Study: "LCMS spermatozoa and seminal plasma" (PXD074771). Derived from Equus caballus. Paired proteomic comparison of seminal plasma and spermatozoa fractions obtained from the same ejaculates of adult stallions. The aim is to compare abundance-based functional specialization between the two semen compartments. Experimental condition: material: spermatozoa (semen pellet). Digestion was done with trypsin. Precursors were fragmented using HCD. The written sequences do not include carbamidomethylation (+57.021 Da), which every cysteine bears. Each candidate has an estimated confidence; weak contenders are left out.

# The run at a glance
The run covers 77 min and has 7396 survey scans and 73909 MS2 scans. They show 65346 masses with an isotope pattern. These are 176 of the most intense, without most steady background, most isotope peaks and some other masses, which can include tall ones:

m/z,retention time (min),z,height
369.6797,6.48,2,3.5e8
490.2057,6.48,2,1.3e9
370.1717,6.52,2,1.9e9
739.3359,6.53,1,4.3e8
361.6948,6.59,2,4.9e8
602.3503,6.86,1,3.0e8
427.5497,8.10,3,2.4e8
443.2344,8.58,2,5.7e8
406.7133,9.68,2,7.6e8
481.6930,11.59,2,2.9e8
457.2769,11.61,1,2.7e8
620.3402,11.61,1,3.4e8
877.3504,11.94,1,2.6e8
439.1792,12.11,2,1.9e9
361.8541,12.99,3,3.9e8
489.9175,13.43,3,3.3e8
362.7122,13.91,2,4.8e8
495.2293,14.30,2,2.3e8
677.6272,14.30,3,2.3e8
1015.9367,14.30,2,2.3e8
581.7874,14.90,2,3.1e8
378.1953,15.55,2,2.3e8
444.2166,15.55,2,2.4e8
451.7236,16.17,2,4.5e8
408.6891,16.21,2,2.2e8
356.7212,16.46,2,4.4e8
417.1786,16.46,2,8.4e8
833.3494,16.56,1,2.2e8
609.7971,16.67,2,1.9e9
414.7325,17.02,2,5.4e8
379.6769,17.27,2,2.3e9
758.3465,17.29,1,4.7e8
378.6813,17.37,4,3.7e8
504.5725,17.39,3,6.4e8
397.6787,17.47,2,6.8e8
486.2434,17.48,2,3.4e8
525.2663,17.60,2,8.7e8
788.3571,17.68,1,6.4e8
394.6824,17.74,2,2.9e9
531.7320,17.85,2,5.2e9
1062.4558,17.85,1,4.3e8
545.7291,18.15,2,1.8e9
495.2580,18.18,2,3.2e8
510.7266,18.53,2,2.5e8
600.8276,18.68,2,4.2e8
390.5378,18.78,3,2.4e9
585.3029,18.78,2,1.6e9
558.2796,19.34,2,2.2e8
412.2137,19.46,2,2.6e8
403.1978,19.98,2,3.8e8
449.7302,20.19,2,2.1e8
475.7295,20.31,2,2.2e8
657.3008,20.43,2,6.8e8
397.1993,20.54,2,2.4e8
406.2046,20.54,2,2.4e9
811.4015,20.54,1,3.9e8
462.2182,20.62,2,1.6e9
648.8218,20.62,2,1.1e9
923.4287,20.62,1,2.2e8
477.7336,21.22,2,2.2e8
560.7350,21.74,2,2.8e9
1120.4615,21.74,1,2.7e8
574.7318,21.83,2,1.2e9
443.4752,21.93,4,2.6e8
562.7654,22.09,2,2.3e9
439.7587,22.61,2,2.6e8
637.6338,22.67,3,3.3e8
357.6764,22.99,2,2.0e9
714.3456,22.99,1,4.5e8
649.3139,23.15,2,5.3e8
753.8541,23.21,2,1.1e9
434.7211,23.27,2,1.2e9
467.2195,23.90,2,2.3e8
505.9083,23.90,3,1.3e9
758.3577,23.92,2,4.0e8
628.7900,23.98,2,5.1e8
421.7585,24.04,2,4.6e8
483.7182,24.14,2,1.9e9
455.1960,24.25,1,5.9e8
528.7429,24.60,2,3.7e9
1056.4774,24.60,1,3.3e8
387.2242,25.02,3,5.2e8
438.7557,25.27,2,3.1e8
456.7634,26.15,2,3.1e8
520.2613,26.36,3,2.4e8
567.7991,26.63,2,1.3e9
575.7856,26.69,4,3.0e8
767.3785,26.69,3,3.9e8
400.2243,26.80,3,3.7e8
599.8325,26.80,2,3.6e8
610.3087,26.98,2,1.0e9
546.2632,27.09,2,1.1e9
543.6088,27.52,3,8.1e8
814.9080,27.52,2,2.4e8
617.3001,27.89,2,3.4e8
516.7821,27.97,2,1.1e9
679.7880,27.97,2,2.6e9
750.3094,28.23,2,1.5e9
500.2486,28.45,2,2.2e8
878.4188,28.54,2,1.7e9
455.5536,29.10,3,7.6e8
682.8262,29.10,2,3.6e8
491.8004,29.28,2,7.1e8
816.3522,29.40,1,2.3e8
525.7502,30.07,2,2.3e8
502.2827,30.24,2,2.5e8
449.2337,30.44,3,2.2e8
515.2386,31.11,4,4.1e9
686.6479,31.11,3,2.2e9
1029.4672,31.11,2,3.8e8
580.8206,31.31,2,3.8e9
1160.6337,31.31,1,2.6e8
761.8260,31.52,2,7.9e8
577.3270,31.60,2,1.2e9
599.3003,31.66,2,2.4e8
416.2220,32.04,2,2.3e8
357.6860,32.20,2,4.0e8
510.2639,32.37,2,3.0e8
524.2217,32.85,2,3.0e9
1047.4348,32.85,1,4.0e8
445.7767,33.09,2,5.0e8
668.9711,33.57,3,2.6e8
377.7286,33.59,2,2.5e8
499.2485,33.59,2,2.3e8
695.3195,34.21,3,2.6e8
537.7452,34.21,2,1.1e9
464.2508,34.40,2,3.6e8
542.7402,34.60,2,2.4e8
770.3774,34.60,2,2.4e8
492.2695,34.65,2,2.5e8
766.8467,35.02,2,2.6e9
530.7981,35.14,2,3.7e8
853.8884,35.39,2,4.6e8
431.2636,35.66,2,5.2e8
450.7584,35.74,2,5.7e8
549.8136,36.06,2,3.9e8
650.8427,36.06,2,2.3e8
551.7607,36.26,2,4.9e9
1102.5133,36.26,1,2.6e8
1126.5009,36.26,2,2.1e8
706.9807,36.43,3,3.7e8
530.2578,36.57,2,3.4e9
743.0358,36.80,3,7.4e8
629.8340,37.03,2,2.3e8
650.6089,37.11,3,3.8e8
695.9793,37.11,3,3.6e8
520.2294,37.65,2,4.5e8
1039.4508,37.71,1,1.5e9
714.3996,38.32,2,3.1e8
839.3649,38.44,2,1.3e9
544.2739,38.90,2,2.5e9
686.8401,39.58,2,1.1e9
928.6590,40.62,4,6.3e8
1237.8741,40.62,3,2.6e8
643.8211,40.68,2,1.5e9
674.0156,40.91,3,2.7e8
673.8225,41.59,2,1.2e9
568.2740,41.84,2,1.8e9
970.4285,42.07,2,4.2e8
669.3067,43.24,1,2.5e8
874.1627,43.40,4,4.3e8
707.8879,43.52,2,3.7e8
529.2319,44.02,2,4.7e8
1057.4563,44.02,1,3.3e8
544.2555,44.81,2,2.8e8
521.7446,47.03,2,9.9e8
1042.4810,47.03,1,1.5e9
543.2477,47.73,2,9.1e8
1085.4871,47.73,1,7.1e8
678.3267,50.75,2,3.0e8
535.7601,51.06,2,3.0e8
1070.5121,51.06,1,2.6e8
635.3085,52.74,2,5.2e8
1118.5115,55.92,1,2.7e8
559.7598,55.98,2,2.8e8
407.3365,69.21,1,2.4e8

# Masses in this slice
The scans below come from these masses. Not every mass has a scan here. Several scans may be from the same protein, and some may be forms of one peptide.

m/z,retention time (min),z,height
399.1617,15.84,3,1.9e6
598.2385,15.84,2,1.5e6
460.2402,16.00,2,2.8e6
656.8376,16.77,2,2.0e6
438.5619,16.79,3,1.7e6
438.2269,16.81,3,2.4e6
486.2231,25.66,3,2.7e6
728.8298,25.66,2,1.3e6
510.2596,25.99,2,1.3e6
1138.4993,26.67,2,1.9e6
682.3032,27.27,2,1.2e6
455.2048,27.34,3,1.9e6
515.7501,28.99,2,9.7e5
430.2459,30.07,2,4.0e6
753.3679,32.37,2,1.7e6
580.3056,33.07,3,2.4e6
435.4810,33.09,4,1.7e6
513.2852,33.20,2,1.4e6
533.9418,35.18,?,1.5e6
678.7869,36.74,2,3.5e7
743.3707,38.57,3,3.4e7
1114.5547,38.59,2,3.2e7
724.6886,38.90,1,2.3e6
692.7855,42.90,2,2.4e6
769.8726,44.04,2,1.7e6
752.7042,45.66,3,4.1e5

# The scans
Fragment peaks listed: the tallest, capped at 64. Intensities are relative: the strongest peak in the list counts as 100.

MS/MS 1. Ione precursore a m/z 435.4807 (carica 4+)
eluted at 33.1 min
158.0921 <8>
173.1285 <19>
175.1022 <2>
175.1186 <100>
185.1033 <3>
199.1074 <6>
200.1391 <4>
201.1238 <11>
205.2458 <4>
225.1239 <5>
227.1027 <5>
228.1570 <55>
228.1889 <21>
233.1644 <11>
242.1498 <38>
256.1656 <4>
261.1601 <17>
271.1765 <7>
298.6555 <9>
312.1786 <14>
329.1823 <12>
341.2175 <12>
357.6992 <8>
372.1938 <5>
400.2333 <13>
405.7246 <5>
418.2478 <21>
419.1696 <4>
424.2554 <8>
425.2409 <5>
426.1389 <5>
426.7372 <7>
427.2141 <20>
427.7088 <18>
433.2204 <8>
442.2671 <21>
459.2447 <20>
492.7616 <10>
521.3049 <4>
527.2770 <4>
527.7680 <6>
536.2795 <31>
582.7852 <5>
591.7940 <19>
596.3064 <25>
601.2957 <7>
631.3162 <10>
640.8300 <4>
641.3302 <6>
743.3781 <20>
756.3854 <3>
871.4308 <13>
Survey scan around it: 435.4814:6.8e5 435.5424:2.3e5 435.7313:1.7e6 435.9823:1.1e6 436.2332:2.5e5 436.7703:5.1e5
Peptide: IQVTPESLQFHFHR
Chance of being right: 0.99
Protein: Uterocalin (Q28388)
Ion assignments:
175.1186: y(1)+
312.1786: y(2)+
459.2447: y(3)+
596.3064: y(4)+
298.6555: y(4)++
743.3781: y(5)+
372.1938: y(5)++
871.4308: y(6)+
492.7616: y(7)++
536.2795: y(8)++
433.2204: y(10)+++
242.1498: b(2)+
341.2175: b(3)+
442.2671: b(4)+
640.8300: b(11)++
158.0921: y(1)-NH3+
427.7088: y(6)-NH3++
527.2770: y(8)-H2O++
527.7680: y(8)-NH3++
591.7940: y(9)-H2O++
225.1239: b(2)-NH3+
424.2554: b(4)-H2O+
425.2409: b(4)-NH3+
521.3049: b(5)-H2O+
173.1285: VT-CO internal
199.1074: TP internal
201.1238: VT internal
227.1027: PE internal
329.1823: QVT internal
641.3302: b(11)++ M+1

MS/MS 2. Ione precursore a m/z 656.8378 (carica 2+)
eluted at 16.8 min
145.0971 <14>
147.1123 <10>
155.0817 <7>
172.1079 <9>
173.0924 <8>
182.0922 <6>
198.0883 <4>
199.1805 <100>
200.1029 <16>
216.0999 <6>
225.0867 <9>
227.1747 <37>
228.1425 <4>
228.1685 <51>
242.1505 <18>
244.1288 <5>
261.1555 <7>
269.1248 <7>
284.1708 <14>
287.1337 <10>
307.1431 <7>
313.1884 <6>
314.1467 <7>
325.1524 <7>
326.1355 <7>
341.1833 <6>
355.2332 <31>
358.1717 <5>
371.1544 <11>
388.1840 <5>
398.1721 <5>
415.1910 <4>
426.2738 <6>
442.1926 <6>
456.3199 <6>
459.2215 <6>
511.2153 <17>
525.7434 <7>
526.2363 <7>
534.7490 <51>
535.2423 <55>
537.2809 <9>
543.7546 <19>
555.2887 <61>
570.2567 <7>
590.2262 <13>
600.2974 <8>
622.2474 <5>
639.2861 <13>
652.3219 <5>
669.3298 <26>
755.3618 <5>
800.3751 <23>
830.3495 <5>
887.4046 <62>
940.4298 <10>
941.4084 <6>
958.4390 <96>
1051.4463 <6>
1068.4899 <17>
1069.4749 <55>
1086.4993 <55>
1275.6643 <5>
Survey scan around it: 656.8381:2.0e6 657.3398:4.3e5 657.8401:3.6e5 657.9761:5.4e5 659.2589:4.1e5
Peptide: IIQASMNPSSHK
Chance of being right: 0.99
Protein: Spermatogenesis and centriole associated 1 (SPATC1, A0A9L0R7U5)
Ion assignments:
147.1123: y(1)+
284.1708: y(2)+
555.2887: y(5)+
669.3298: y(6)+
800.3751: y(7)+
887.4046: y(8)+
958.4390: y(9)+
1086.4993: y(10)+
543.7546: y(10)++
600.2974: y(11)++
227.1747: b(2)+
355.2332: b(3)+
426.2738: b(4)+
537.2809: y(5)-H2O+
940.4298: y(9)-H2O+
941.4084: y(9)-NH3+
1068.4899: y(10)-H2O+
1069.4749: y(10)-NH3+
534.7490: y(10)-H2O++
535.2423: y(10)-NH3++
199.1805: a(2)+
172.1079: QA-CO internal
200.1029: QA internal
242.1505: IQ internal
269.1248: QAS-H2O internal
287.1337: QAS internal
313.1884: IQA internal

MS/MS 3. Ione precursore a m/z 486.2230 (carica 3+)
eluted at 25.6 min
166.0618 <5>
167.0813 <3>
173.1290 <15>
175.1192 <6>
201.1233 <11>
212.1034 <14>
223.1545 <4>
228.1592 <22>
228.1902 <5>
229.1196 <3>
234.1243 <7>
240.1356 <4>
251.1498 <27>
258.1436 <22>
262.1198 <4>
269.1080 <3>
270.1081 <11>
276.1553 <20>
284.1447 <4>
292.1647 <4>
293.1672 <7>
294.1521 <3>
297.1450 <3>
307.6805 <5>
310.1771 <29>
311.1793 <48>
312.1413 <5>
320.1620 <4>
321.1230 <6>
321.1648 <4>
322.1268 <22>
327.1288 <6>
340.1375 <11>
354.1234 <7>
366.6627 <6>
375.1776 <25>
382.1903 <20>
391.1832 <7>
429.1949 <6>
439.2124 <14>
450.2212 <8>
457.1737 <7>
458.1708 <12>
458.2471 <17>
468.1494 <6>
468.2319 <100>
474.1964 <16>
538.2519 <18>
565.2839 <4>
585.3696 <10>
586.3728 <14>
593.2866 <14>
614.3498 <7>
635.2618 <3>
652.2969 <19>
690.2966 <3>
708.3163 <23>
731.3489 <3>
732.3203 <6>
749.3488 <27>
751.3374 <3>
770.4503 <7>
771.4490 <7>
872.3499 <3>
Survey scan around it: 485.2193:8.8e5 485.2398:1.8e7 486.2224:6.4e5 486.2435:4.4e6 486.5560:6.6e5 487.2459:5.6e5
Peptide: LHMGPGDPNFDEK
Chance of being right: 0.99
Protein: Uterocalin (Q28388)
Ion assignments:
276.1553: y(2)+
391.1832: y(3)+
538.2519: y(4)+
652.2969: y(5)+
749.3488: y(6)+
375.1776: y(6)++
251.1498: b(2)+
382.1903: b(3)+
439.2124: b(4)+
593.2866: b(6)+
297.1450: b(6)++
708.3163: b(7)+
258.1436: y(2)-H2O+
635.2618: y(5)-NH3+
732.3203: y(6)-NH3+
366.6627: y(6)-NH3++
690.2966: b(7)-H2O+
223.1545: a(2)+
212.1034: GPG internal
270.1081: PGD internal
327.1288: DPN internal
474.1964: DPNF internal

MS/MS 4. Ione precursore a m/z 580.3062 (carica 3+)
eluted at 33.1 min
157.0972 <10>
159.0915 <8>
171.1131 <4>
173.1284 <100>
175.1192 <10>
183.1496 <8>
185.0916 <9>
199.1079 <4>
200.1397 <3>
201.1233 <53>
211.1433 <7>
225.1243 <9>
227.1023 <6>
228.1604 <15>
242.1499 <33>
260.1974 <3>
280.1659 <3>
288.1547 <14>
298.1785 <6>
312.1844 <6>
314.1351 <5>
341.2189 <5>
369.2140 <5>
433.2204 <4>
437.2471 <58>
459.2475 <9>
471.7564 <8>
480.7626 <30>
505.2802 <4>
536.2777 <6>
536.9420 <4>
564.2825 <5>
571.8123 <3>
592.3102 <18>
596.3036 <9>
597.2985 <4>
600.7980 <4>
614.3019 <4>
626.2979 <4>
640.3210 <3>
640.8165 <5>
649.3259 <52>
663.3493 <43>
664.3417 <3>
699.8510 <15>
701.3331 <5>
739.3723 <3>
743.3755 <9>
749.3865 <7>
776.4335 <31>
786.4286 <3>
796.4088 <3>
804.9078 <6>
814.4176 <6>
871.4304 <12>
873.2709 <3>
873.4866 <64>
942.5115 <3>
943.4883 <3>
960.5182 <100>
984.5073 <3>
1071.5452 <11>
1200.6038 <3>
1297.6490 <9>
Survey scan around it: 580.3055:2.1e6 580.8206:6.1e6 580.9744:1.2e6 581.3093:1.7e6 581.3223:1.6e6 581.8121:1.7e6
Same neutral mass as scan 1, at another charge and at about the same time. Recurring here: that scan's b(2)+, b(3)+, y(1)+, y(3)+, y(4)+, y(5)+, y(6)+ and y(8)++.
Peptide: IQVTPESLQFHFHR
Chance of being right: 0.99
Protein: Uterocalin (Q28388)
Ion assignments:
175.1192: y(1)+
459.2475: y(3)+
596.3036: y(4)+
743.3755: y(5)+
871.4304: y(6)+
984.5073: y(7)+
1071.5452: y(8)+
536.2777: y(8)++
1200.6038: y(9)+
600.7980: y(9)++
1297.6490: y(10)+
649.3259: y(10)++
699.8510: y(11)++
749.3865: y(12)++
242.1499: b(2)+
341.2189: b(3)+
640.3210: y(10)-H2O++
640.8165: y(10)-NH3++
804.9078: y(13)-NH3++
225.1243: b(2)-NH3+
280.1659: VTP-H2O internal
298.1785: VTP internal
314.1351: PES internal
Likely also present: TVSPLASNMLK (2+), giving b(2)+ 201.1233, y(2)+ 260.1974, b(3)+ 288.1547, y(4)+ 505.2802, y(5)+ 592.3102, y(6)+ 663.3493, y(7)+ 776.4335, y(8)+ 873.4866, y(9)+ 960.5182

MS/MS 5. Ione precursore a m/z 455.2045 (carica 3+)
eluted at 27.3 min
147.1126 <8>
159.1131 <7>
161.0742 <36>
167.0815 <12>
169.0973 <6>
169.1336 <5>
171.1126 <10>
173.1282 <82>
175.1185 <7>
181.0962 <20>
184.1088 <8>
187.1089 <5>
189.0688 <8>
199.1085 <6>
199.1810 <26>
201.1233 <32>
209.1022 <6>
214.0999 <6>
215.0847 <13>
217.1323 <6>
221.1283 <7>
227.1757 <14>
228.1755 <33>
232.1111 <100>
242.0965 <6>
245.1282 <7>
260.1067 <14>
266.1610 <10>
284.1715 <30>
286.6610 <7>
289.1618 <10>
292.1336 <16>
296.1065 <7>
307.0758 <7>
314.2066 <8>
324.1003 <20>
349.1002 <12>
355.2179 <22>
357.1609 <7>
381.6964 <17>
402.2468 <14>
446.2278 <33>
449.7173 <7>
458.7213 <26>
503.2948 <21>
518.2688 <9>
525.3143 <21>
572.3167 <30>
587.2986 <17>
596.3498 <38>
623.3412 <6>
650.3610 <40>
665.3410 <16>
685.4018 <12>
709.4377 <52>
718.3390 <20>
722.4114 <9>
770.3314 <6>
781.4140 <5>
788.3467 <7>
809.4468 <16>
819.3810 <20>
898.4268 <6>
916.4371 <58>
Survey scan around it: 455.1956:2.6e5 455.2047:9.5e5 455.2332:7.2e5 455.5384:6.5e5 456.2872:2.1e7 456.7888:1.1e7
Peptide: GMCVPTMMTAHK
Chance of being right: 0.99
Protein: Uterocalin (Q28388)
Ion assignments:
147.1126: y(1)+
284.1715: y(2)+
587.2986: y(5)+
718.3390: y(6)+
819.3810: y(7)+
916.4371: y(8)+
458.7213: y(8)++
189.0688: b(2)+
349.1002: b(3)+
266.1610: y(2)-H2O+
898.4268: y(8)-H2O+
449.7173: y(8)-H2O++
161.0742: a(2)+
357.1609: CVP internal

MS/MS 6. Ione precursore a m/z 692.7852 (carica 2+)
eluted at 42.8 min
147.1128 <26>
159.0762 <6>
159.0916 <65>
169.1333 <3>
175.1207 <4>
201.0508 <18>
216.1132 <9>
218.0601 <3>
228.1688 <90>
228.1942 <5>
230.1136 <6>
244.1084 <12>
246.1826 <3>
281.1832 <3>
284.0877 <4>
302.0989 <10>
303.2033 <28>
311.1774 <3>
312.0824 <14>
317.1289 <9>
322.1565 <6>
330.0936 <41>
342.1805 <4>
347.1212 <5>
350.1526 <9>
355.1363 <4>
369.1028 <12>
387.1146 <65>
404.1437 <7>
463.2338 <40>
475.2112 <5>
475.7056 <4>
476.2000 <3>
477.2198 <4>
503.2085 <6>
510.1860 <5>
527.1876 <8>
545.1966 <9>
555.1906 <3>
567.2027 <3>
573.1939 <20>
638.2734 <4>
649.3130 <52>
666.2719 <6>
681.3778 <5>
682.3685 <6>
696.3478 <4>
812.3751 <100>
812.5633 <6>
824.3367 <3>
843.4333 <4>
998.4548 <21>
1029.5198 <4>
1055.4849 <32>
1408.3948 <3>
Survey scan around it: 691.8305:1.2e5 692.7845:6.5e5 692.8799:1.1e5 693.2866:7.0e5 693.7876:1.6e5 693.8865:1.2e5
Peptide: (+27.99)-GDEGWYWCGVK
Chance of being right: 0.85
Protein: Polymeric immunoglobulin receptor (PIGR, A0A9L0T780)
Ion assignments:
147.1128: y(1)+
246.1826: y(2)+
303.2033: y(3)+
463.2338: y(4)+
649.3130: y(5)+
812.3751: y(6)+
998.4548: y(7)+
1055.4849: y(8)+
201.0508: b(2)+
330.0936: b(3)+
387.1146: b(4)+
573.1939: b(5)+
228.1688: y(2)-H2O+
312.0824: b(3)-H2O+
369.1028: b(4)-H2O+
302.0989: a(3)+
545.1966: a(5)+
216.1132: GW-CO internal
218.0601: CG internal
244.1084: GW internal
317.1289: CGV internal
322.1565: WY-CO internal
350.1526: WY internal
503.2085: WCGV internal
567.2027: YWCG internal
159.0916: Imm-W

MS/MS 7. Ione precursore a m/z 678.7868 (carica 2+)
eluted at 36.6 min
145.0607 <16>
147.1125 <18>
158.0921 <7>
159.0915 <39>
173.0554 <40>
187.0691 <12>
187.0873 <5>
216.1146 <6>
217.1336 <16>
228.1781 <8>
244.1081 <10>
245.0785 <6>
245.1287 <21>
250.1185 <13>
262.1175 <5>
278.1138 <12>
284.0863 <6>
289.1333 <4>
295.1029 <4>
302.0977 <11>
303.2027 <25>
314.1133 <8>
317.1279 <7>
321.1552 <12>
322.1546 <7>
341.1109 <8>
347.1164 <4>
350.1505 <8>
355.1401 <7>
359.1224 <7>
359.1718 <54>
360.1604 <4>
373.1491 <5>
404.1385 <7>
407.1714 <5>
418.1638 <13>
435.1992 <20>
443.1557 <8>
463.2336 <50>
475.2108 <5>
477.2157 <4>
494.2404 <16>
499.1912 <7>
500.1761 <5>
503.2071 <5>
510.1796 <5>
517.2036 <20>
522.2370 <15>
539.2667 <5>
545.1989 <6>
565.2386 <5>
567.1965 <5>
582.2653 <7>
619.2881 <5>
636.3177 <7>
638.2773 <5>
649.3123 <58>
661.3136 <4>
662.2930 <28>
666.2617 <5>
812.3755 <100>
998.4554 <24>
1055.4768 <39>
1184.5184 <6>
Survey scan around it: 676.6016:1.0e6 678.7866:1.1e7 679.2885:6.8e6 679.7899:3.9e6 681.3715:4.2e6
Relative to scan 6, the neutral mass is about 28.00 Da lighter. Shared peaks include that scan's y(1)+, y(3)+, y(4)+, y(5)+, y(6)+, y(7)+ and y(8)+. Moved by the same mass: that scan's b(2)+ to 173.0554, b(3)+ to 302.0977, b(4)+ to 359.1224, b(5)+ to 545.1989.
Peptide: GDEGWYWCGVK
Chance of being right: 0.99
Protein: Polymeric immunoglobulin receptor (PIGR, A0A9L0T780)
Ion assignments:
147.1125: y(1)+
303.2027: y(3)+
463.2336: y(4)+
649.3123: y(5)+
812.3755: y(6)+
998.4554: y(7)+
1055.4768: y(8)+
1184.5184: y(9)+
173.0554: b(2)+
302.0977: b(3)+
359.1224: b(4)+
545.1989: b(5)+
284.0863: b(3)-H2O+
341.1109: b(4)-H2O+
145.0607: a(2)+
517.2036: a(5)+
216.1146: GW-CO internal
244.1081: GW internal
245.0785: DE internal
317.1279: CGV internal
322.1546: WY-CO internal
347.1164: WC internal
350.1505: WY internal
355.1401: EGW-H2O internal
373.1491: EGW internal
404.1385: WCG internal
407.1714: GWY internal
503.2071: WCGV internal
510.1796: YWC internal
159.0915: Imm-W

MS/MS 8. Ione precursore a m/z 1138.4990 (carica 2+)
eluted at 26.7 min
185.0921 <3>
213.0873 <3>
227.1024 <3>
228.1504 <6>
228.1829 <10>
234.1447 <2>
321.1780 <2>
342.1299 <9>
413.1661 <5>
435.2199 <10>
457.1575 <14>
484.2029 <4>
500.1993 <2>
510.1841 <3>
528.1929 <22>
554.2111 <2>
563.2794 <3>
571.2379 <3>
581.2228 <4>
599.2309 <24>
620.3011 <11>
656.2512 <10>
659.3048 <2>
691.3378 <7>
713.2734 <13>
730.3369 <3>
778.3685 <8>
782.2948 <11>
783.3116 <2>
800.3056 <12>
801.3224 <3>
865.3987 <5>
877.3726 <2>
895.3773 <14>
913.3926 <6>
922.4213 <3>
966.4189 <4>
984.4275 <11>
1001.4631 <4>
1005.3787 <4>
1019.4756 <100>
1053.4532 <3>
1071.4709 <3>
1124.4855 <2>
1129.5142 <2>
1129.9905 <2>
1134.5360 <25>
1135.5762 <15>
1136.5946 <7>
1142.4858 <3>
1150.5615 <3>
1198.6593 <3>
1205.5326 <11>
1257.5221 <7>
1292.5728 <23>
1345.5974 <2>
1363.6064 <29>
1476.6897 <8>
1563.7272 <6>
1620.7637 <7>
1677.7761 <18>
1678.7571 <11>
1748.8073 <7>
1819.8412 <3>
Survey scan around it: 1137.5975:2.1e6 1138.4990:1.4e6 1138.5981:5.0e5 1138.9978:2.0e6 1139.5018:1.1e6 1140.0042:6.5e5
Peptide: DPEDAAGGSIASADPGSSAGQGGSSK
Chance of being right: 0.99
Protein: Polymeric immunoglobulin receptor (PIGR, A0A9L0T780)
Ion assignments:
234.1447: y(2)+
321.1780: y(3)+
435.2199: y(5)+
563.2794: y(6)+
620.3011: y(7)+
691.3378: y(8)+
778.3685: y(9)+
865.3987: y(10)+
922.4213: y(11)+
1019.4756: y(12)+
1205.5326: y(14)+
1292.5728: y(15)+
1363.6064: y(16)+
1476.6897: y(17)+
1563.7272: y(18)+
1677.7761: y(20)+
1748.8073: y(21)+
1819.8412: y(22)+
213.0873: b(2)+
342.1299: b(3)+
457.1575: b(4)+
528.1929: b(5)+
599.2309: b(6)+
656.2512: b(7)+
713.2734: b(8)+
800.3056: b(9)+
913.3926: b(10)+
984.4275: b(11)+
1142.4858: b(13)+
1257.5221: b(14)+
1001.4631: y(12)-H2O+
1345.5974: y(16)-H2O+
730.3369: y(17)-NH3++
510.1841: b(5)-H2O+
581.2228: b(6)-H2O+
782.2948: b(9)-H2O+
895.3773: b(10)-H2O+
966.4189: b(11)-H2O+
1053.4532: b(12)-H2O+
1124.4855: b(13)-H2O+
185.0921: a(2)+
500.1993: a(5)+
571.2379: a(6)+
1129.9905: precursor-NH3++
227.1024: PE internal
413.1661: PEDA internal
484.2029: PEDAA internal

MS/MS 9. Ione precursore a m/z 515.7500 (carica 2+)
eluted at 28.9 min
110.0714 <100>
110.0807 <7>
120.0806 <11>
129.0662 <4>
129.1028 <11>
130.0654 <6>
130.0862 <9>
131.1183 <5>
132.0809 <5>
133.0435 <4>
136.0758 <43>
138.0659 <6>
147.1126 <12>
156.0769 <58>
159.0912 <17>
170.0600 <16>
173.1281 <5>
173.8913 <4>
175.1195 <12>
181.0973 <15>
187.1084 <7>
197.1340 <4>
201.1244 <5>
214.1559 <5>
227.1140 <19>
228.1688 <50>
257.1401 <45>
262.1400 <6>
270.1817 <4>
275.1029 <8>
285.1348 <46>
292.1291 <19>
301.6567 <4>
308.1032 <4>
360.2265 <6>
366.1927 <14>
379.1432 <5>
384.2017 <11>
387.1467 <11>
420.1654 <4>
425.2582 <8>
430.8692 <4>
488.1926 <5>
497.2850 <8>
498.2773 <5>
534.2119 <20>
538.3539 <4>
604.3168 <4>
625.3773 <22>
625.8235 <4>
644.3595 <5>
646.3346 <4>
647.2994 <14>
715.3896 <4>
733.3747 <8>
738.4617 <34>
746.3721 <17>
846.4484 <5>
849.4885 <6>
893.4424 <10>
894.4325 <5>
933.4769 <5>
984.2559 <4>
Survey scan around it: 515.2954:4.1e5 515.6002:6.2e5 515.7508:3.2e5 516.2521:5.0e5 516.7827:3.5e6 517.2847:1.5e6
Peptide: HFVIFCAH
Chance of being right: 0.99
Protein: Uterocalin (Q28388)
Ion assignments:
156.0769: y(1)+
227.1140: y(2)+
387.1467: y(3)+
534.2119: y(4)+
647.2994: y(5)+
746.3721: y(6)+
893.4424: y(7)+
285.1348: b(2)+
384.2017: b(3)+
497.2850: b(4)+
644.3595: b(5)+
138.0659: y(1)-H2O+
366.1927: b(3)-H2O+
257.1401: a(2)+
360.2265: FVI internal
379.1432: FCA internal
110.0714: Imm-H
120.0806: Imm-F
133.0435: Imm-C(cam)

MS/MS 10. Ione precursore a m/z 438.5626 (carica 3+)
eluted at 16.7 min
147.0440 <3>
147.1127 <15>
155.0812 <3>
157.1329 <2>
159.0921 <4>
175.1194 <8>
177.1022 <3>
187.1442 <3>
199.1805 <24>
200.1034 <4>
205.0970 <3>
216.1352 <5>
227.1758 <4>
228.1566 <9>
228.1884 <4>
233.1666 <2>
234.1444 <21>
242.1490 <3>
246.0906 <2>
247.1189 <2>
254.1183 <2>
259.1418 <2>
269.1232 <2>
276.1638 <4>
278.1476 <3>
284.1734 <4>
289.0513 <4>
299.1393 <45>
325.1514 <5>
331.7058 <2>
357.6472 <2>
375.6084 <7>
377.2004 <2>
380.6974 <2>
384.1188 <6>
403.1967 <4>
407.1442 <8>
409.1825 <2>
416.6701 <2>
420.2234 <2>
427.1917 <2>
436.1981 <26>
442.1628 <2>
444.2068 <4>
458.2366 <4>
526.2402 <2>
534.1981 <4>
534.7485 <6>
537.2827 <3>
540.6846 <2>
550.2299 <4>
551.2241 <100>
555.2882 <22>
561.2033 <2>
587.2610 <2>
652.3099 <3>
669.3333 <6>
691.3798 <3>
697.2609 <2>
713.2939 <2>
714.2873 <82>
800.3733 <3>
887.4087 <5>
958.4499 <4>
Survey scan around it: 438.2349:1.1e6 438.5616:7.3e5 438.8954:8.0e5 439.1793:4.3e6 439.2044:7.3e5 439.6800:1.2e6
Peptide: IIQASMNPSSHK at M+1
Chance of being right: 0.99
Protein: Spermatogenesis and centriole associated 1 (SPATC1, A0A9L0R7U5)
Ion assignments:
147.1127: y(1)+
284.1734: y(2)+
458.2366: y(4)+
555.2882: y(5)+
278.1476: y(5)++
669.3333: y(6)+
800.3733: y(7)+
887.4087: y(8)+
444.2068: y(8)++
958.4499: y(9)+
227.1758: b(2)+
177.1022: y(3)-H2O++
537.2827: y(5)-H2O+
652.3099: y(6)-NH3+
534.7485: y(10)-H2O++
199.1805: a(2)+
409.1825: PSSH internal

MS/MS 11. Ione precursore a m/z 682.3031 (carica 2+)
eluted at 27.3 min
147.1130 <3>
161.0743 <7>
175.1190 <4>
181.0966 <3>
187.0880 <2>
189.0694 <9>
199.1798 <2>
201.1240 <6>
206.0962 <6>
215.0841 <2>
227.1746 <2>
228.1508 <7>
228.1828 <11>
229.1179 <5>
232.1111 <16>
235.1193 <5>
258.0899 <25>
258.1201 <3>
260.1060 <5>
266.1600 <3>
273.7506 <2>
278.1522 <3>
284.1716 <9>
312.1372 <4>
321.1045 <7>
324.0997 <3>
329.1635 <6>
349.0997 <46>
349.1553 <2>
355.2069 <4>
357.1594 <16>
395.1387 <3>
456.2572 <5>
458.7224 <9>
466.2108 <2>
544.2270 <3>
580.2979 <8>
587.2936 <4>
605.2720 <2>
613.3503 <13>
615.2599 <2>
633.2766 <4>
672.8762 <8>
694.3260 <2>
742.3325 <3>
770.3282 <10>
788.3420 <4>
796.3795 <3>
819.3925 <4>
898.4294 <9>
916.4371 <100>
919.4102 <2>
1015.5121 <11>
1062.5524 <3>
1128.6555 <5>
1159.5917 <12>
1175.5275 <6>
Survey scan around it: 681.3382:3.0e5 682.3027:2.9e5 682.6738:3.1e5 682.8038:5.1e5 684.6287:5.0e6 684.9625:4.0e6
Same neutral mass as scan 5, in a different charge state and at about the same time. Shared peaks include scan 5's b(2)+, b(3)+, y(1)+, y(2)+, y(5)+, y(7)+, y(8)+ and y(8)++.
Peptide: GMCVPTMMTAHK
Chance of being right: 0.99
Protein: Uterocalin (Q28388)
Ion assignments:
147.1130: y(1)+
284.1716: y(2)+
355.2069: y(3)+
456.2572: y(4)+
587.2936: y(5)+
819.3925: y(7)+
916.4371: y(8)+
458.7224: y(8)++
1015.5121: y(9)+
1175.5275: y(10)+
189.0694: b(2)+
349.0997: b(3)+
266.1600: y(2)-H2O+
898.4294: y(8)-H2O+
161.0743: a(2)+
321.1045: a(3)+
232.1111: CV-CO internal
260.1060: CV internal
357.1594: CVP internal
633.2766: PTMMTA internal

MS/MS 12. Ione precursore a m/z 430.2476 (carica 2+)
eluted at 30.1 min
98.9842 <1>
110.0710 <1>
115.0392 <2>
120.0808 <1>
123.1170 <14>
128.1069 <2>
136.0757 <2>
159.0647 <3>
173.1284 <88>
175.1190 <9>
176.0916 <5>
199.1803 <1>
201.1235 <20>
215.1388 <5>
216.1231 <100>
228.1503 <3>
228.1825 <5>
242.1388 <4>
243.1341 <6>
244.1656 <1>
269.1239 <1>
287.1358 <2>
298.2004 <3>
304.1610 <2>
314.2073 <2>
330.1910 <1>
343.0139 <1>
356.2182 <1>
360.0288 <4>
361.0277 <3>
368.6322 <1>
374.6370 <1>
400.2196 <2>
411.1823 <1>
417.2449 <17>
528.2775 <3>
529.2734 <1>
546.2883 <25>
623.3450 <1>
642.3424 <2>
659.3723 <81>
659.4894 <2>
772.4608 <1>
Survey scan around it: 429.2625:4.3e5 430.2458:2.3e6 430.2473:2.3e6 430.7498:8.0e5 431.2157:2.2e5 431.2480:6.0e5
Peptide: SILELER
Chance of being right: 0.70
Competing matches: SLLEIER (prob. 0.30)
Leucine and isoleucine cannot be told apart here.
Protein: Spermatogenesis and centriole associated 1 (SPATC1, A0A9L0R7U5)
Ion assignments under the best match:
175.1190: y(1)+
304.1610: y(2)+
417.2449: y(3)+
546.2883: y(4)+
659.3723: y(5)+
330.1910: y(5)++
772.4608: y(6)+
201.1235: b(2)+
314.2073: b(3)+
287.1358: y(2)-NH3+
400.2196: y(3)-NH3+
528.2775: y(4)-H2O+
642.3424: y(5)-NH3+
173.1284: a(2)+
215.1388: LE-CO internal
243.1341: LE internal
356.2182: ILE internal

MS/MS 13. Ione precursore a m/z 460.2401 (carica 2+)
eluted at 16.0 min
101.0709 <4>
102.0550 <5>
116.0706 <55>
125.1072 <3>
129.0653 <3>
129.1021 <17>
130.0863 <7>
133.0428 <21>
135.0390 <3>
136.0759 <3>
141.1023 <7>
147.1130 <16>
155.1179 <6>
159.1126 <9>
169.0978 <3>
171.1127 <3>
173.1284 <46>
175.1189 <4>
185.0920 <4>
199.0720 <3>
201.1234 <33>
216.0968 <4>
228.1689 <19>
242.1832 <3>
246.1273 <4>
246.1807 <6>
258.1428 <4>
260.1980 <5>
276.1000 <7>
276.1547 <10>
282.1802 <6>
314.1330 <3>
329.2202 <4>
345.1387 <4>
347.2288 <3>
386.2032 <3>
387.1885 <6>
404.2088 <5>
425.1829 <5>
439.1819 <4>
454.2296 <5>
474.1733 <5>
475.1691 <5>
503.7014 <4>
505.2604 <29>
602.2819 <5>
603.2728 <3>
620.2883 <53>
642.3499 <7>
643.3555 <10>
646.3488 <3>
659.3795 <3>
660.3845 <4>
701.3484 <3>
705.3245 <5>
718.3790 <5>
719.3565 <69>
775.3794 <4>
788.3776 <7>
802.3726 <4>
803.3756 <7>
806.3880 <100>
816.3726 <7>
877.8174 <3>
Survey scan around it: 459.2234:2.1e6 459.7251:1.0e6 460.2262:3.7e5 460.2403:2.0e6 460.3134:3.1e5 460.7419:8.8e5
Peptide: LSVDTQEK
Chance of being right: 0.99
Protein: Polymeric immunoglobulin receptor (PIGR, A0A9L0T780)
Ion assignments:
147.1130: y(1)+
276.1547: y(2)+
505.2604: y(4)+
620.2883: y(5)+
719.3565: y(6)+
806.3880: y(7)+
201.1234: b(2)+
129.1021: y(1)-H2O+
130.0863: y(1)-NH3+
258.1428: y(2)-H2O+
386.2032: y(3)-H2O+
387.1885: y(3)-NH3+
602.2819: y(5)-H2O+
701.3484: y(6)-H2O+
788.3776: y(7)-H2O+
282.1802: b(3)-H2O+
173.1284: a(2)+
345.1387: DTQ internal
101.0709: Imm-Q
102.0550: Imm-E

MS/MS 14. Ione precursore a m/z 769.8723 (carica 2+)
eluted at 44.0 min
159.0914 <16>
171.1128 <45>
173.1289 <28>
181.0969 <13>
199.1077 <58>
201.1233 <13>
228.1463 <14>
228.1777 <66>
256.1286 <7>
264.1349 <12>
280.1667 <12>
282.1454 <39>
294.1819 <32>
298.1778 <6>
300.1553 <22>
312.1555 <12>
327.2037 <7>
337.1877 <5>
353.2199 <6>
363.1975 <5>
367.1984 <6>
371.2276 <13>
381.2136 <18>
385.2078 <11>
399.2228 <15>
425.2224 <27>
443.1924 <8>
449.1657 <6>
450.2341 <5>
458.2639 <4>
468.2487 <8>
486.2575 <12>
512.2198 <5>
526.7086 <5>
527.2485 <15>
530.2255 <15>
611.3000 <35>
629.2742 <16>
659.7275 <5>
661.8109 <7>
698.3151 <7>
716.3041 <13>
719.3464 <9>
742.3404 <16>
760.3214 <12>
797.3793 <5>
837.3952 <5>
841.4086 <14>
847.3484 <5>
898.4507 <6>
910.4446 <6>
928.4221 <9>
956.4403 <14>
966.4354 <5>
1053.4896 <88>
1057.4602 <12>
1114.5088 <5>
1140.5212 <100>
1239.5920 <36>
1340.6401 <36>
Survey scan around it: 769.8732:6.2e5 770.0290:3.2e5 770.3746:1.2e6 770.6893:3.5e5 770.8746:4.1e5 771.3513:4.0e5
Peptide: TPTVSPDVMWMFK
Chance of being right: 0.99
Protein: Uterocalin (Q28388)
Ion assignments:
294.1819: y(2)+
425.2224: y(3)+
611.3000: y(4)+
742.3404: y(5)+
841.4086: y(6)+
956.4403: y(7)+
1053.4896: y(8)+
527.2485: y(8)++
1140.5212: y(9)+
1239.5920: y(10)+
1340.6401: y(11)+
719.3464: y(12)++
199.1077: b(2)+
300.1553: b(3)+
399.2228: b(4)+
486.2575: b(5)+
661.8109: y(11)-H2O++
181.0969: b(2)-H2O+
282.1454: b(3)-H2O+
381.2136: b(4)-H2O+
468.2487: b(5)-H2O+
171.1128: a(2)+
371.2276: a(4)+
458.2639: a(5)+
173.1289: TV-CO internal
201.1233: TV internal
280.1667: PTV-H2O internal
298.1778: PTV internal
312.1555: PDV internal
385.2078: PTVS internal
443.1924: PDVM internal
449.1657: MWM internal
629.2742: PDVMW internal
159.0914: Imm-W

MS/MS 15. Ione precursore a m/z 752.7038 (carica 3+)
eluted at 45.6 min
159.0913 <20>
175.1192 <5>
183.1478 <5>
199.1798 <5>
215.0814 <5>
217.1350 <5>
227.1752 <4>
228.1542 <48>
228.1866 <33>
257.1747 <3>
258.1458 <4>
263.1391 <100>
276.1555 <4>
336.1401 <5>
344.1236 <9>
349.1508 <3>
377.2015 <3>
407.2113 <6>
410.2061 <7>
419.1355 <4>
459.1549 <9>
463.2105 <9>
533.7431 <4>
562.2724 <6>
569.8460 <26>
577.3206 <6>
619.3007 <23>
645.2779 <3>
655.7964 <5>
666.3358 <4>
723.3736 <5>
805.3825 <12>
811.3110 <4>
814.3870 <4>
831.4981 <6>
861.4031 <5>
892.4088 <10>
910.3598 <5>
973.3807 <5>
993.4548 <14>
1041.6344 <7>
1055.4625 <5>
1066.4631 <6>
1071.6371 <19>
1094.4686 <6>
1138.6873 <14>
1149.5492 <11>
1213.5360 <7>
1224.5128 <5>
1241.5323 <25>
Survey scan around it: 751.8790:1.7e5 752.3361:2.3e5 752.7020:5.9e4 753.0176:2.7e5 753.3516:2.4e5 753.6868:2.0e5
Peptide: (+27.99)-WEDIQNSGCPPLVQSTGLVK
Chance of being right: 0.40
Protein: Polymeric immunoglobulin receptor (PIGR, A0A9L0T780), if the peptide is right
Ion assignments:
831.4981: y(8)+
1041.6344: y(10)+
1138.6873: y(11)+
569.8460: y(11)++
215.0814: b(1)+
344.1236: b(2)+
459.1549: b(3)+
159.0913: Imm-W

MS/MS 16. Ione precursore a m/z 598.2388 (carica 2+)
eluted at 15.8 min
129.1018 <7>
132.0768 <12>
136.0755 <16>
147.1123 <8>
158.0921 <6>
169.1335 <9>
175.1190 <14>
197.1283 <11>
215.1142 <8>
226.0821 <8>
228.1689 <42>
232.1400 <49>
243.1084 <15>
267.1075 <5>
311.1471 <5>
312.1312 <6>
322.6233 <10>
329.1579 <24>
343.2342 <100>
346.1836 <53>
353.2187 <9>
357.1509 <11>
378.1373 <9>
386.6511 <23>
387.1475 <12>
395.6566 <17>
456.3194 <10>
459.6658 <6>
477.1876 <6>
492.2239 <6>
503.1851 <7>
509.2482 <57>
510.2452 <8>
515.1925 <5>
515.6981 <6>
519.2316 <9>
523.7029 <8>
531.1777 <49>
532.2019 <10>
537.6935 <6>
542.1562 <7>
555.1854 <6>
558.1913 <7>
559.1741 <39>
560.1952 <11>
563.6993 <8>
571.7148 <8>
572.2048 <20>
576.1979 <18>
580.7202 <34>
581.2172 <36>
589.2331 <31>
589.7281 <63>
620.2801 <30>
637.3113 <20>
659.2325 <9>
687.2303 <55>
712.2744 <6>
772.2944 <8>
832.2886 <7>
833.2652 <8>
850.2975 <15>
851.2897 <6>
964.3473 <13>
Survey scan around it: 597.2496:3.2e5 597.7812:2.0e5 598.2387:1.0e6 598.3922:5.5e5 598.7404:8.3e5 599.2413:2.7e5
Peptide: NQYEQYNGR and an aluminium ion in place of three protons (+23.958 Da), position not fixed by the fragments
Chance of being right: 0.90
Protein: Polymeric immunoglobulin receptor (PIGR, A0A9L0T780)
Ion assignments:
175.1190: y(1)+
232.1400: y(2)+
346.1836: y(3)+
509.2482: y(4)+
637.3113: y(5)+
395.6566: y(6)++
477.1876: y(7)++
243.1084: b(2)+
559.1741: b(4)+
687.2303: b(5)+
850.2975: b(6)+
964.3473: b(7)+
158.0921: y(1)-NH3+
329.1579: y(3)-NH3+
492.2239: y(4)-NH3+
620.2801: y(5)-NH3+
772.2944: y(6)-H2O+
386.6511: y(6)-H2O++
387.1475: y(6)-NH3++
226.0821: b(2)-NH3+
832.2886: b(6)-H2O+
833.2652: b(6)-NH3+
215.1142: a(2)+
531.1777: a(4)+
659.2325: a(5)+
589.2331: precursor-H2O++
589.7281: precursor-NH3++
136.0755: Imm-Y

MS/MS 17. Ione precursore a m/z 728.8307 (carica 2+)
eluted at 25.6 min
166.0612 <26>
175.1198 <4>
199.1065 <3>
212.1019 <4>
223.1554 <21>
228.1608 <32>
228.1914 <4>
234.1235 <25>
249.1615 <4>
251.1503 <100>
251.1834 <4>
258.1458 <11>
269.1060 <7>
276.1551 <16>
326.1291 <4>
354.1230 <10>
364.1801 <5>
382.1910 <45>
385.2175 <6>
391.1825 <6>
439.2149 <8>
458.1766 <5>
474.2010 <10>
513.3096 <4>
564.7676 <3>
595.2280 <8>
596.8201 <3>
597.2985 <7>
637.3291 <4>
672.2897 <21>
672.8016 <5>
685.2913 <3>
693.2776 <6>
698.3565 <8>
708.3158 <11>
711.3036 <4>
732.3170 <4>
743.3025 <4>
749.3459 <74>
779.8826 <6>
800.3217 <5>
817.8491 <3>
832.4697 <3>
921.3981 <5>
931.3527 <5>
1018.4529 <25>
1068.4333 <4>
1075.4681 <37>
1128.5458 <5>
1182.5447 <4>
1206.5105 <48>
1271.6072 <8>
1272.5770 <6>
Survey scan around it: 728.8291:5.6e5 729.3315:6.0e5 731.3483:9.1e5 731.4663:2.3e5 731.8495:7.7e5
The same neutral mass as scan 3, at another charge and at about the same time. Recurring here: scan 3's b(2)+, b(3)+, b(4)+, b(7)+, y(2)+, y(3)+ and y(6)+.
Peptide: LHMGPGDPNFDEK
Chance of being right: 0.99
Protein: Uterocalin (Q28388)
Ion assignments:
276.1551: y(2)+
391.1825: y(3)+
749.3459: y(6)+
921.3981: y(8)+
1018.4529: y(9)+
1075.4681: y(10)+
1206.5105: y(11)+
672.2897: y(12)++
251.1503: b(2)+
382.1910: b(3)+
439.2149: b(4)+
708.3158: b(7)+
258.1458: y(2)-H2O+
732.3170: y(6)-NH3+
364.1801: b(3)-H2O+
223.1554: a(2)+
212.1019: PN internal
269.1060: HM internal
326.1291: HMG internal
474.2010: DPNF internal

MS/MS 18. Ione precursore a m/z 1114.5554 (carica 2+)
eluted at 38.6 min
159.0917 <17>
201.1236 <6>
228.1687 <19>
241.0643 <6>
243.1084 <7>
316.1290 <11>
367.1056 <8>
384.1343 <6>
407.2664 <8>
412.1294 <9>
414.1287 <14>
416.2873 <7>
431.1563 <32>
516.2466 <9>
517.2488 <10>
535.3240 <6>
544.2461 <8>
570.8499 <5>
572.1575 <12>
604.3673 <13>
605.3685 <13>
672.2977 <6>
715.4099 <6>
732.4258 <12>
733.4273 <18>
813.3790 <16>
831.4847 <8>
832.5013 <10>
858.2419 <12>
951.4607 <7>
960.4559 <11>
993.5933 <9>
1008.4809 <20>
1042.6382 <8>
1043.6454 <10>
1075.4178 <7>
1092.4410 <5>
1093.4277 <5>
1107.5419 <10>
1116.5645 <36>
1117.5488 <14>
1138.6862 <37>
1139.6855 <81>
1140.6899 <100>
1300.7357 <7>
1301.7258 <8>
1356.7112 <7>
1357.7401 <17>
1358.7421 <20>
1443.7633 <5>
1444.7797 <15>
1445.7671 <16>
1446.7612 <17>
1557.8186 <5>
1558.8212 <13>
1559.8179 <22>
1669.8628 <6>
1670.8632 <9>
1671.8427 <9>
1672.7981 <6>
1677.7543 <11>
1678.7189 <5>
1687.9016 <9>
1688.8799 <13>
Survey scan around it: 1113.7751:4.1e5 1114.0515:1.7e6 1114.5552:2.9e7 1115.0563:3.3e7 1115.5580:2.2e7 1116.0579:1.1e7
Peptide: WEDIQNSGCPPLVQSTGLVK
Chance of being right: 0.90
Protein: Polymeric immunoglobulin receptor (PIGR, A0A9L0T780)
Ion assignments:
416.2873: y(4)+
604.3673: y(6)+
732.4258: y(7)+
831.4847: y(8)+
1138.6862: y(11)+
316.1290: b(2)+
431.1563: b(3)+
544.2461: b(4)+
672.2977: b(5)+
228.1687: y(2)-H2O+
516.2466: a(4)+
159.0917: Imm-W

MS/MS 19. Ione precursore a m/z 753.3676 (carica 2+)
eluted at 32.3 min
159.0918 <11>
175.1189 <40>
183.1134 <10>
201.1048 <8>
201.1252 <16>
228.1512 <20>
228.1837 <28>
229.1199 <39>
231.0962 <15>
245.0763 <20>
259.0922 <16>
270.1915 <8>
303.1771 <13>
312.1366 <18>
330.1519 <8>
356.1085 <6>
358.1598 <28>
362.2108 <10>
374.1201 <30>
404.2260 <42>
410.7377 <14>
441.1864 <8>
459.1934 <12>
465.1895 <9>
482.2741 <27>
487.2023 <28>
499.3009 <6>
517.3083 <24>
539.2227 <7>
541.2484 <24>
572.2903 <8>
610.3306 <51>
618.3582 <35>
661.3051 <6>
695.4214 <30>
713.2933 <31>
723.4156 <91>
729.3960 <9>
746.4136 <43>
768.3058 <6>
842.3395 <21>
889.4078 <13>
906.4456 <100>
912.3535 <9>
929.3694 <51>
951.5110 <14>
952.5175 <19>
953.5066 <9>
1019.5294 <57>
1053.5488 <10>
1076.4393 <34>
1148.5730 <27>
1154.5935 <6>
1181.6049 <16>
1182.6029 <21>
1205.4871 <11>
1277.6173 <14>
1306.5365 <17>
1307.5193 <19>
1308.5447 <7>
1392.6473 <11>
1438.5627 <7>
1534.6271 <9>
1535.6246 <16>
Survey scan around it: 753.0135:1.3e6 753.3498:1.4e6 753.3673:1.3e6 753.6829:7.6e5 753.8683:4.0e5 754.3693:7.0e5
Peptide: LDEELCQTLTQR
Chance of being right: 0.99
Protein: Spermatogenesis and centriole associated 1 (SPATC1, A0A9L0R7U5)
Ion assignments:
175.1189: y(1)+
303.1771: y(2)+
404.2260: y(3)+
517.3083: y(4)+
618.3582: y(5)+
746.4136: y(6)+
906.4456: y(7)+
1019.5294: y(8)+
1148.5730: y(9)+
1277.6173: y(10)+
1392.6473: y(11)+
229.1199: b(2)+
358.1598: b(3)+
487.2023: b(4)+
499.3009: y(4)-H2O+
729.3960: y(6)-NH3+
889.4078: y(7)-NH3+
201.1252: a(2)+
356.1085: DEE-H2O internal
374.1201: DEE internal

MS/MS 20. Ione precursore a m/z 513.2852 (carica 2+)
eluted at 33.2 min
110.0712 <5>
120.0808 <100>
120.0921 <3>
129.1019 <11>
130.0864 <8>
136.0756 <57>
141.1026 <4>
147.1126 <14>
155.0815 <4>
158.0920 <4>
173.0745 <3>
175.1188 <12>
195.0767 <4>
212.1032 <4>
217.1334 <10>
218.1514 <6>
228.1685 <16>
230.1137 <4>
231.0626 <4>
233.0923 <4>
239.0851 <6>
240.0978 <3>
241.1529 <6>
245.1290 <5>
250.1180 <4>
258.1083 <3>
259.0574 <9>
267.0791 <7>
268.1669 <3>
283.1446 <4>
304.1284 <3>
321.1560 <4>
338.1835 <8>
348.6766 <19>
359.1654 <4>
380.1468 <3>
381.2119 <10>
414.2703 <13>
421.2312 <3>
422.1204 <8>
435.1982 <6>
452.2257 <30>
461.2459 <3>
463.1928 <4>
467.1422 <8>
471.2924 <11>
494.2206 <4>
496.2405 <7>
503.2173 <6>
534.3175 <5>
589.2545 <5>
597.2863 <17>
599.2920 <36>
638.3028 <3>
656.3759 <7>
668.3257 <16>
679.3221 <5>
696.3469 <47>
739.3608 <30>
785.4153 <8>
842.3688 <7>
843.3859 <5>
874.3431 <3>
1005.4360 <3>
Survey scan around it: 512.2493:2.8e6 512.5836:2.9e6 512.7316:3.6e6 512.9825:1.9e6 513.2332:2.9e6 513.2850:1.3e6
Peptide: (+27.99)-IVEGQPNLK
Chance of being right: 0.40
Protein: Polymeric immunoglobulin receptor (PIGR, A0A9L0T780), if the peptide is right
Ion assignments:
147.1126: y(1)+
471.2924: y(4)+
656.3759: y(6)+
785.4153: y(7)+
241.1529: b(2)+
129.1019: y(1)-H2O+
130.0864: y(1)-NH3+

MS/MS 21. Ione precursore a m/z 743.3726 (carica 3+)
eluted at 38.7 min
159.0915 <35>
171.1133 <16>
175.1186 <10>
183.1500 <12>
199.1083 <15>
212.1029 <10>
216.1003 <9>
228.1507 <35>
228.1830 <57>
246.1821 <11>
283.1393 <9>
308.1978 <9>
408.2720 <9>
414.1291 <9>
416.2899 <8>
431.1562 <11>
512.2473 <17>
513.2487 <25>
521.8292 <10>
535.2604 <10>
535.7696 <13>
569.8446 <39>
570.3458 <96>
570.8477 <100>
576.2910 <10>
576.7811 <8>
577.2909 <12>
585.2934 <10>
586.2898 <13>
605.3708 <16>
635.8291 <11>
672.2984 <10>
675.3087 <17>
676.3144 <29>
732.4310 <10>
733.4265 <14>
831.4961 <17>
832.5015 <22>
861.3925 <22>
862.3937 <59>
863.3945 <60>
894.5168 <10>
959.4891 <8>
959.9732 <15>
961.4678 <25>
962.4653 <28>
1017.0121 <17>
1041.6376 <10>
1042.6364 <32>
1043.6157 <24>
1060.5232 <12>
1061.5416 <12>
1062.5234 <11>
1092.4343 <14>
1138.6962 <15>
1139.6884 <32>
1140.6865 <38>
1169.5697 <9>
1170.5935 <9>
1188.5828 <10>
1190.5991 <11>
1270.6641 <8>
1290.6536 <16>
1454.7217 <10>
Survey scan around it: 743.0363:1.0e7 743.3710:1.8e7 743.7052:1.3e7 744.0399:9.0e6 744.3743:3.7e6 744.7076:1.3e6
The same neutral mass as scan 18, in a different charge state and at about the same time. Shared peaks include scan 18's b(3)+, b(5)+, y(4)+, y(7)+, y(8)+ and y(11)+.
Peptide: WEDIQNSGCPPLVQSTGLVK
Chance of being right: 0.90
Protein: Polymeric immunoglobulin receptor (PIGR, A0A9L0T780)
Ion assignments:
246.1821: y(2)+
416.2899: y(4)+
732.4310: y(7)+
831.4961: y(8)+
1041.6376: y(10)+
1138.6962: y(11)+
569.8446: y(11)++
431.1562: b(3)+
672.2984: b(5)+
159.0915: Imm-W

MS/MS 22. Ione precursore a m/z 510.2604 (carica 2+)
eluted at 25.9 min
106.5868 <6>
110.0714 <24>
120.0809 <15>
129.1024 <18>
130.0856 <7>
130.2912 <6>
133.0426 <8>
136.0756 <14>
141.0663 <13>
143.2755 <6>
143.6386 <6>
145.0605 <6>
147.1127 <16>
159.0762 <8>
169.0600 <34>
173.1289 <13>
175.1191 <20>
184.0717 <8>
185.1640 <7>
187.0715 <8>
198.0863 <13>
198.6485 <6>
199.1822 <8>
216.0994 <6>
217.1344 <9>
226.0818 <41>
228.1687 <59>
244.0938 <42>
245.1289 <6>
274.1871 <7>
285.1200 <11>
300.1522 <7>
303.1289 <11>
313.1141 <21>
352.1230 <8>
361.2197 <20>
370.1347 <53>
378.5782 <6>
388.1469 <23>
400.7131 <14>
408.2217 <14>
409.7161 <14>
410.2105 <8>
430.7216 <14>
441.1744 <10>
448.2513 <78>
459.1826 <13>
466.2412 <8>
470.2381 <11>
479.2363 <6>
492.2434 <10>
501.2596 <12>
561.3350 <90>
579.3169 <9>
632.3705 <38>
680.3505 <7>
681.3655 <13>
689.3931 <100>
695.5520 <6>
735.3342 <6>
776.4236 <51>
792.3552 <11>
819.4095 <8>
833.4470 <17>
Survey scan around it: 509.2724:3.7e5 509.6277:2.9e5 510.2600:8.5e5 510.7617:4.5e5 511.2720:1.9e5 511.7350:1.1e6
Peptide: (+27.99)-GTGSGALSSVR
Chance of being right: 0.90
Protein: Polymeric immunoglobulin receptor (PIGR, A0A9L0T780)
Ion assignments:
175.1191: y(1)+
274.1871: y(2)+
361.2197: y(3)+
448.2513: y(4)+
561.3350: y(5)+
632.3705: y(6)+
689.3931: y(7)+
776.4236: y(8)+
833.4470: y(9)+
187.0715: b(2)+
244.0938: b(3)+
388.1469: b(5)+
459.1826: b(6)+
408.2217: y(9)-H2O++
169.0600: b(2)-H2O+
226.0818: b(3)-H2O+
313.1141: b(4)-H2O+
370.1347: b(5)-H2O+
441.1744: b(6)-H2O+
159.0762: a(2)+
216.0994: a(3)+
501.2596: precursor-H2O++
145.0605: GS internal
303.1289: TGSG internal

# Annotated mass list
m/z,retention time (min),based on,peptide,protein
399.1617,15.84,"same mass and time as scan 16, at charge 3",NQYEQYNGR + an aluminium ion in place of three protons (+23.958 Da) (site open),PIGR
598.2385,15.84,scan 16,NQYEQYNGR with an aluminium ion in place of three protons (+23.958 Da); the site is not settled,PIGR
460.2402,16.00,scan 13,LSVDTQEK,PIGR
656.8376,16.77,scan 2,IIQASMNPSSHK,SPATC1
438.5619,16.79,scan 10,IIQASMNPSSHK at M+1,SPATC1
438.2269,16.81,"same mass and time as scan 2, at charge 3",IIQASMNPSSHK,SPATC1
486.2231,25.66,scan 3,LHMGPGDPNFDEK,Uterocalin (Q28388)
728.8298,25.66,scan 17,LHMGPGDPNFDEK,Uterocalin (Q28388)
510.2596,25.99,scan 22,(+27.99)-GTGSGALSSVR,PIGR
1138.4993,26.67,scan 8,DPEDAAGGSIASADPGSSAGQGGSSK,PIGR
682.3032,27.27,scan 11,GMCVPTMMTAHK,Uterocalin (Q28388)
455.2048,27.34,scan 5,GMCVPTMMTAHK,Uterocalin (Q28388)
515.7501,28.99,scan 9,HFVIFCAH,Uterocalin (Q28388)
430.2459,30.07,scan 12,SILELER (I or L uncertain),SPATC1
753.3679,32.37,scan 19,LDEELCQTLTQR,SPATC1
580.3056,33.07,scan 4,IQVTPESLQFHFHR,Uterocalin (Q28388)
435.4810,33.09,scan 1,IQVTPESLQFHFHR,Uterocalin (Q28388)
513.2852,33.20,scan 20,(+27.99)-IVEGQPNLK (only a guess),"PIGR, if the peptide is right"
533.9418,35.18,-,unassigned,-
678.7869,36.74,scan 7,GDEGWYWCGVK,PIGR
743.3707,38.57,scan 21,WEDIQNSGCPPLVQSTGLVK,PIGR
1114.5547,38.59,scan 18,WEDIQNSGCPPLVQSTGLVK,PIGR
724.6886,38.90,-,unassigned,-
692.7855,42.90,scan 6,(+27.99)-GDEGWYWCGVK,PIGR
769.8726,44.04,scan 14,TPTVSPDVMWMFK,Uterocalin (Q28388)
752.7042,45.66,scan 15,(+27.99)-WEDIQNSGCPPLVQSTGLVK (only a guess),"PIGR, if the peptide is right"

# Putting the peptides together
- Scans 1, 3, 4, 5, 9, 11, 14 and 17: 5 peptides of Uterocalin (Q28388). These scans cover residues 19-31, 63-76, 80-91, 117-124 and 141-153 of its 180 residues.
- Scans 2, 10, 12 and 19: 3 peptides of Spermatogenesis and centriole associated 1 (SPATC1, A0A9L0R7U5). These scans cover residues 445-451 and 511-534 of its 622 residues.
- Scans 6, 7, 8, 13, 16, 18, 21 and 22: 6 peptides of Polymeric immunoglobulin receptor (PIGR, A0A9L0T780). These scans cover residues 486-514, 639-649, 668-678 and 703-736 of its 862 residues. Scans 15 and 20 may belong here too.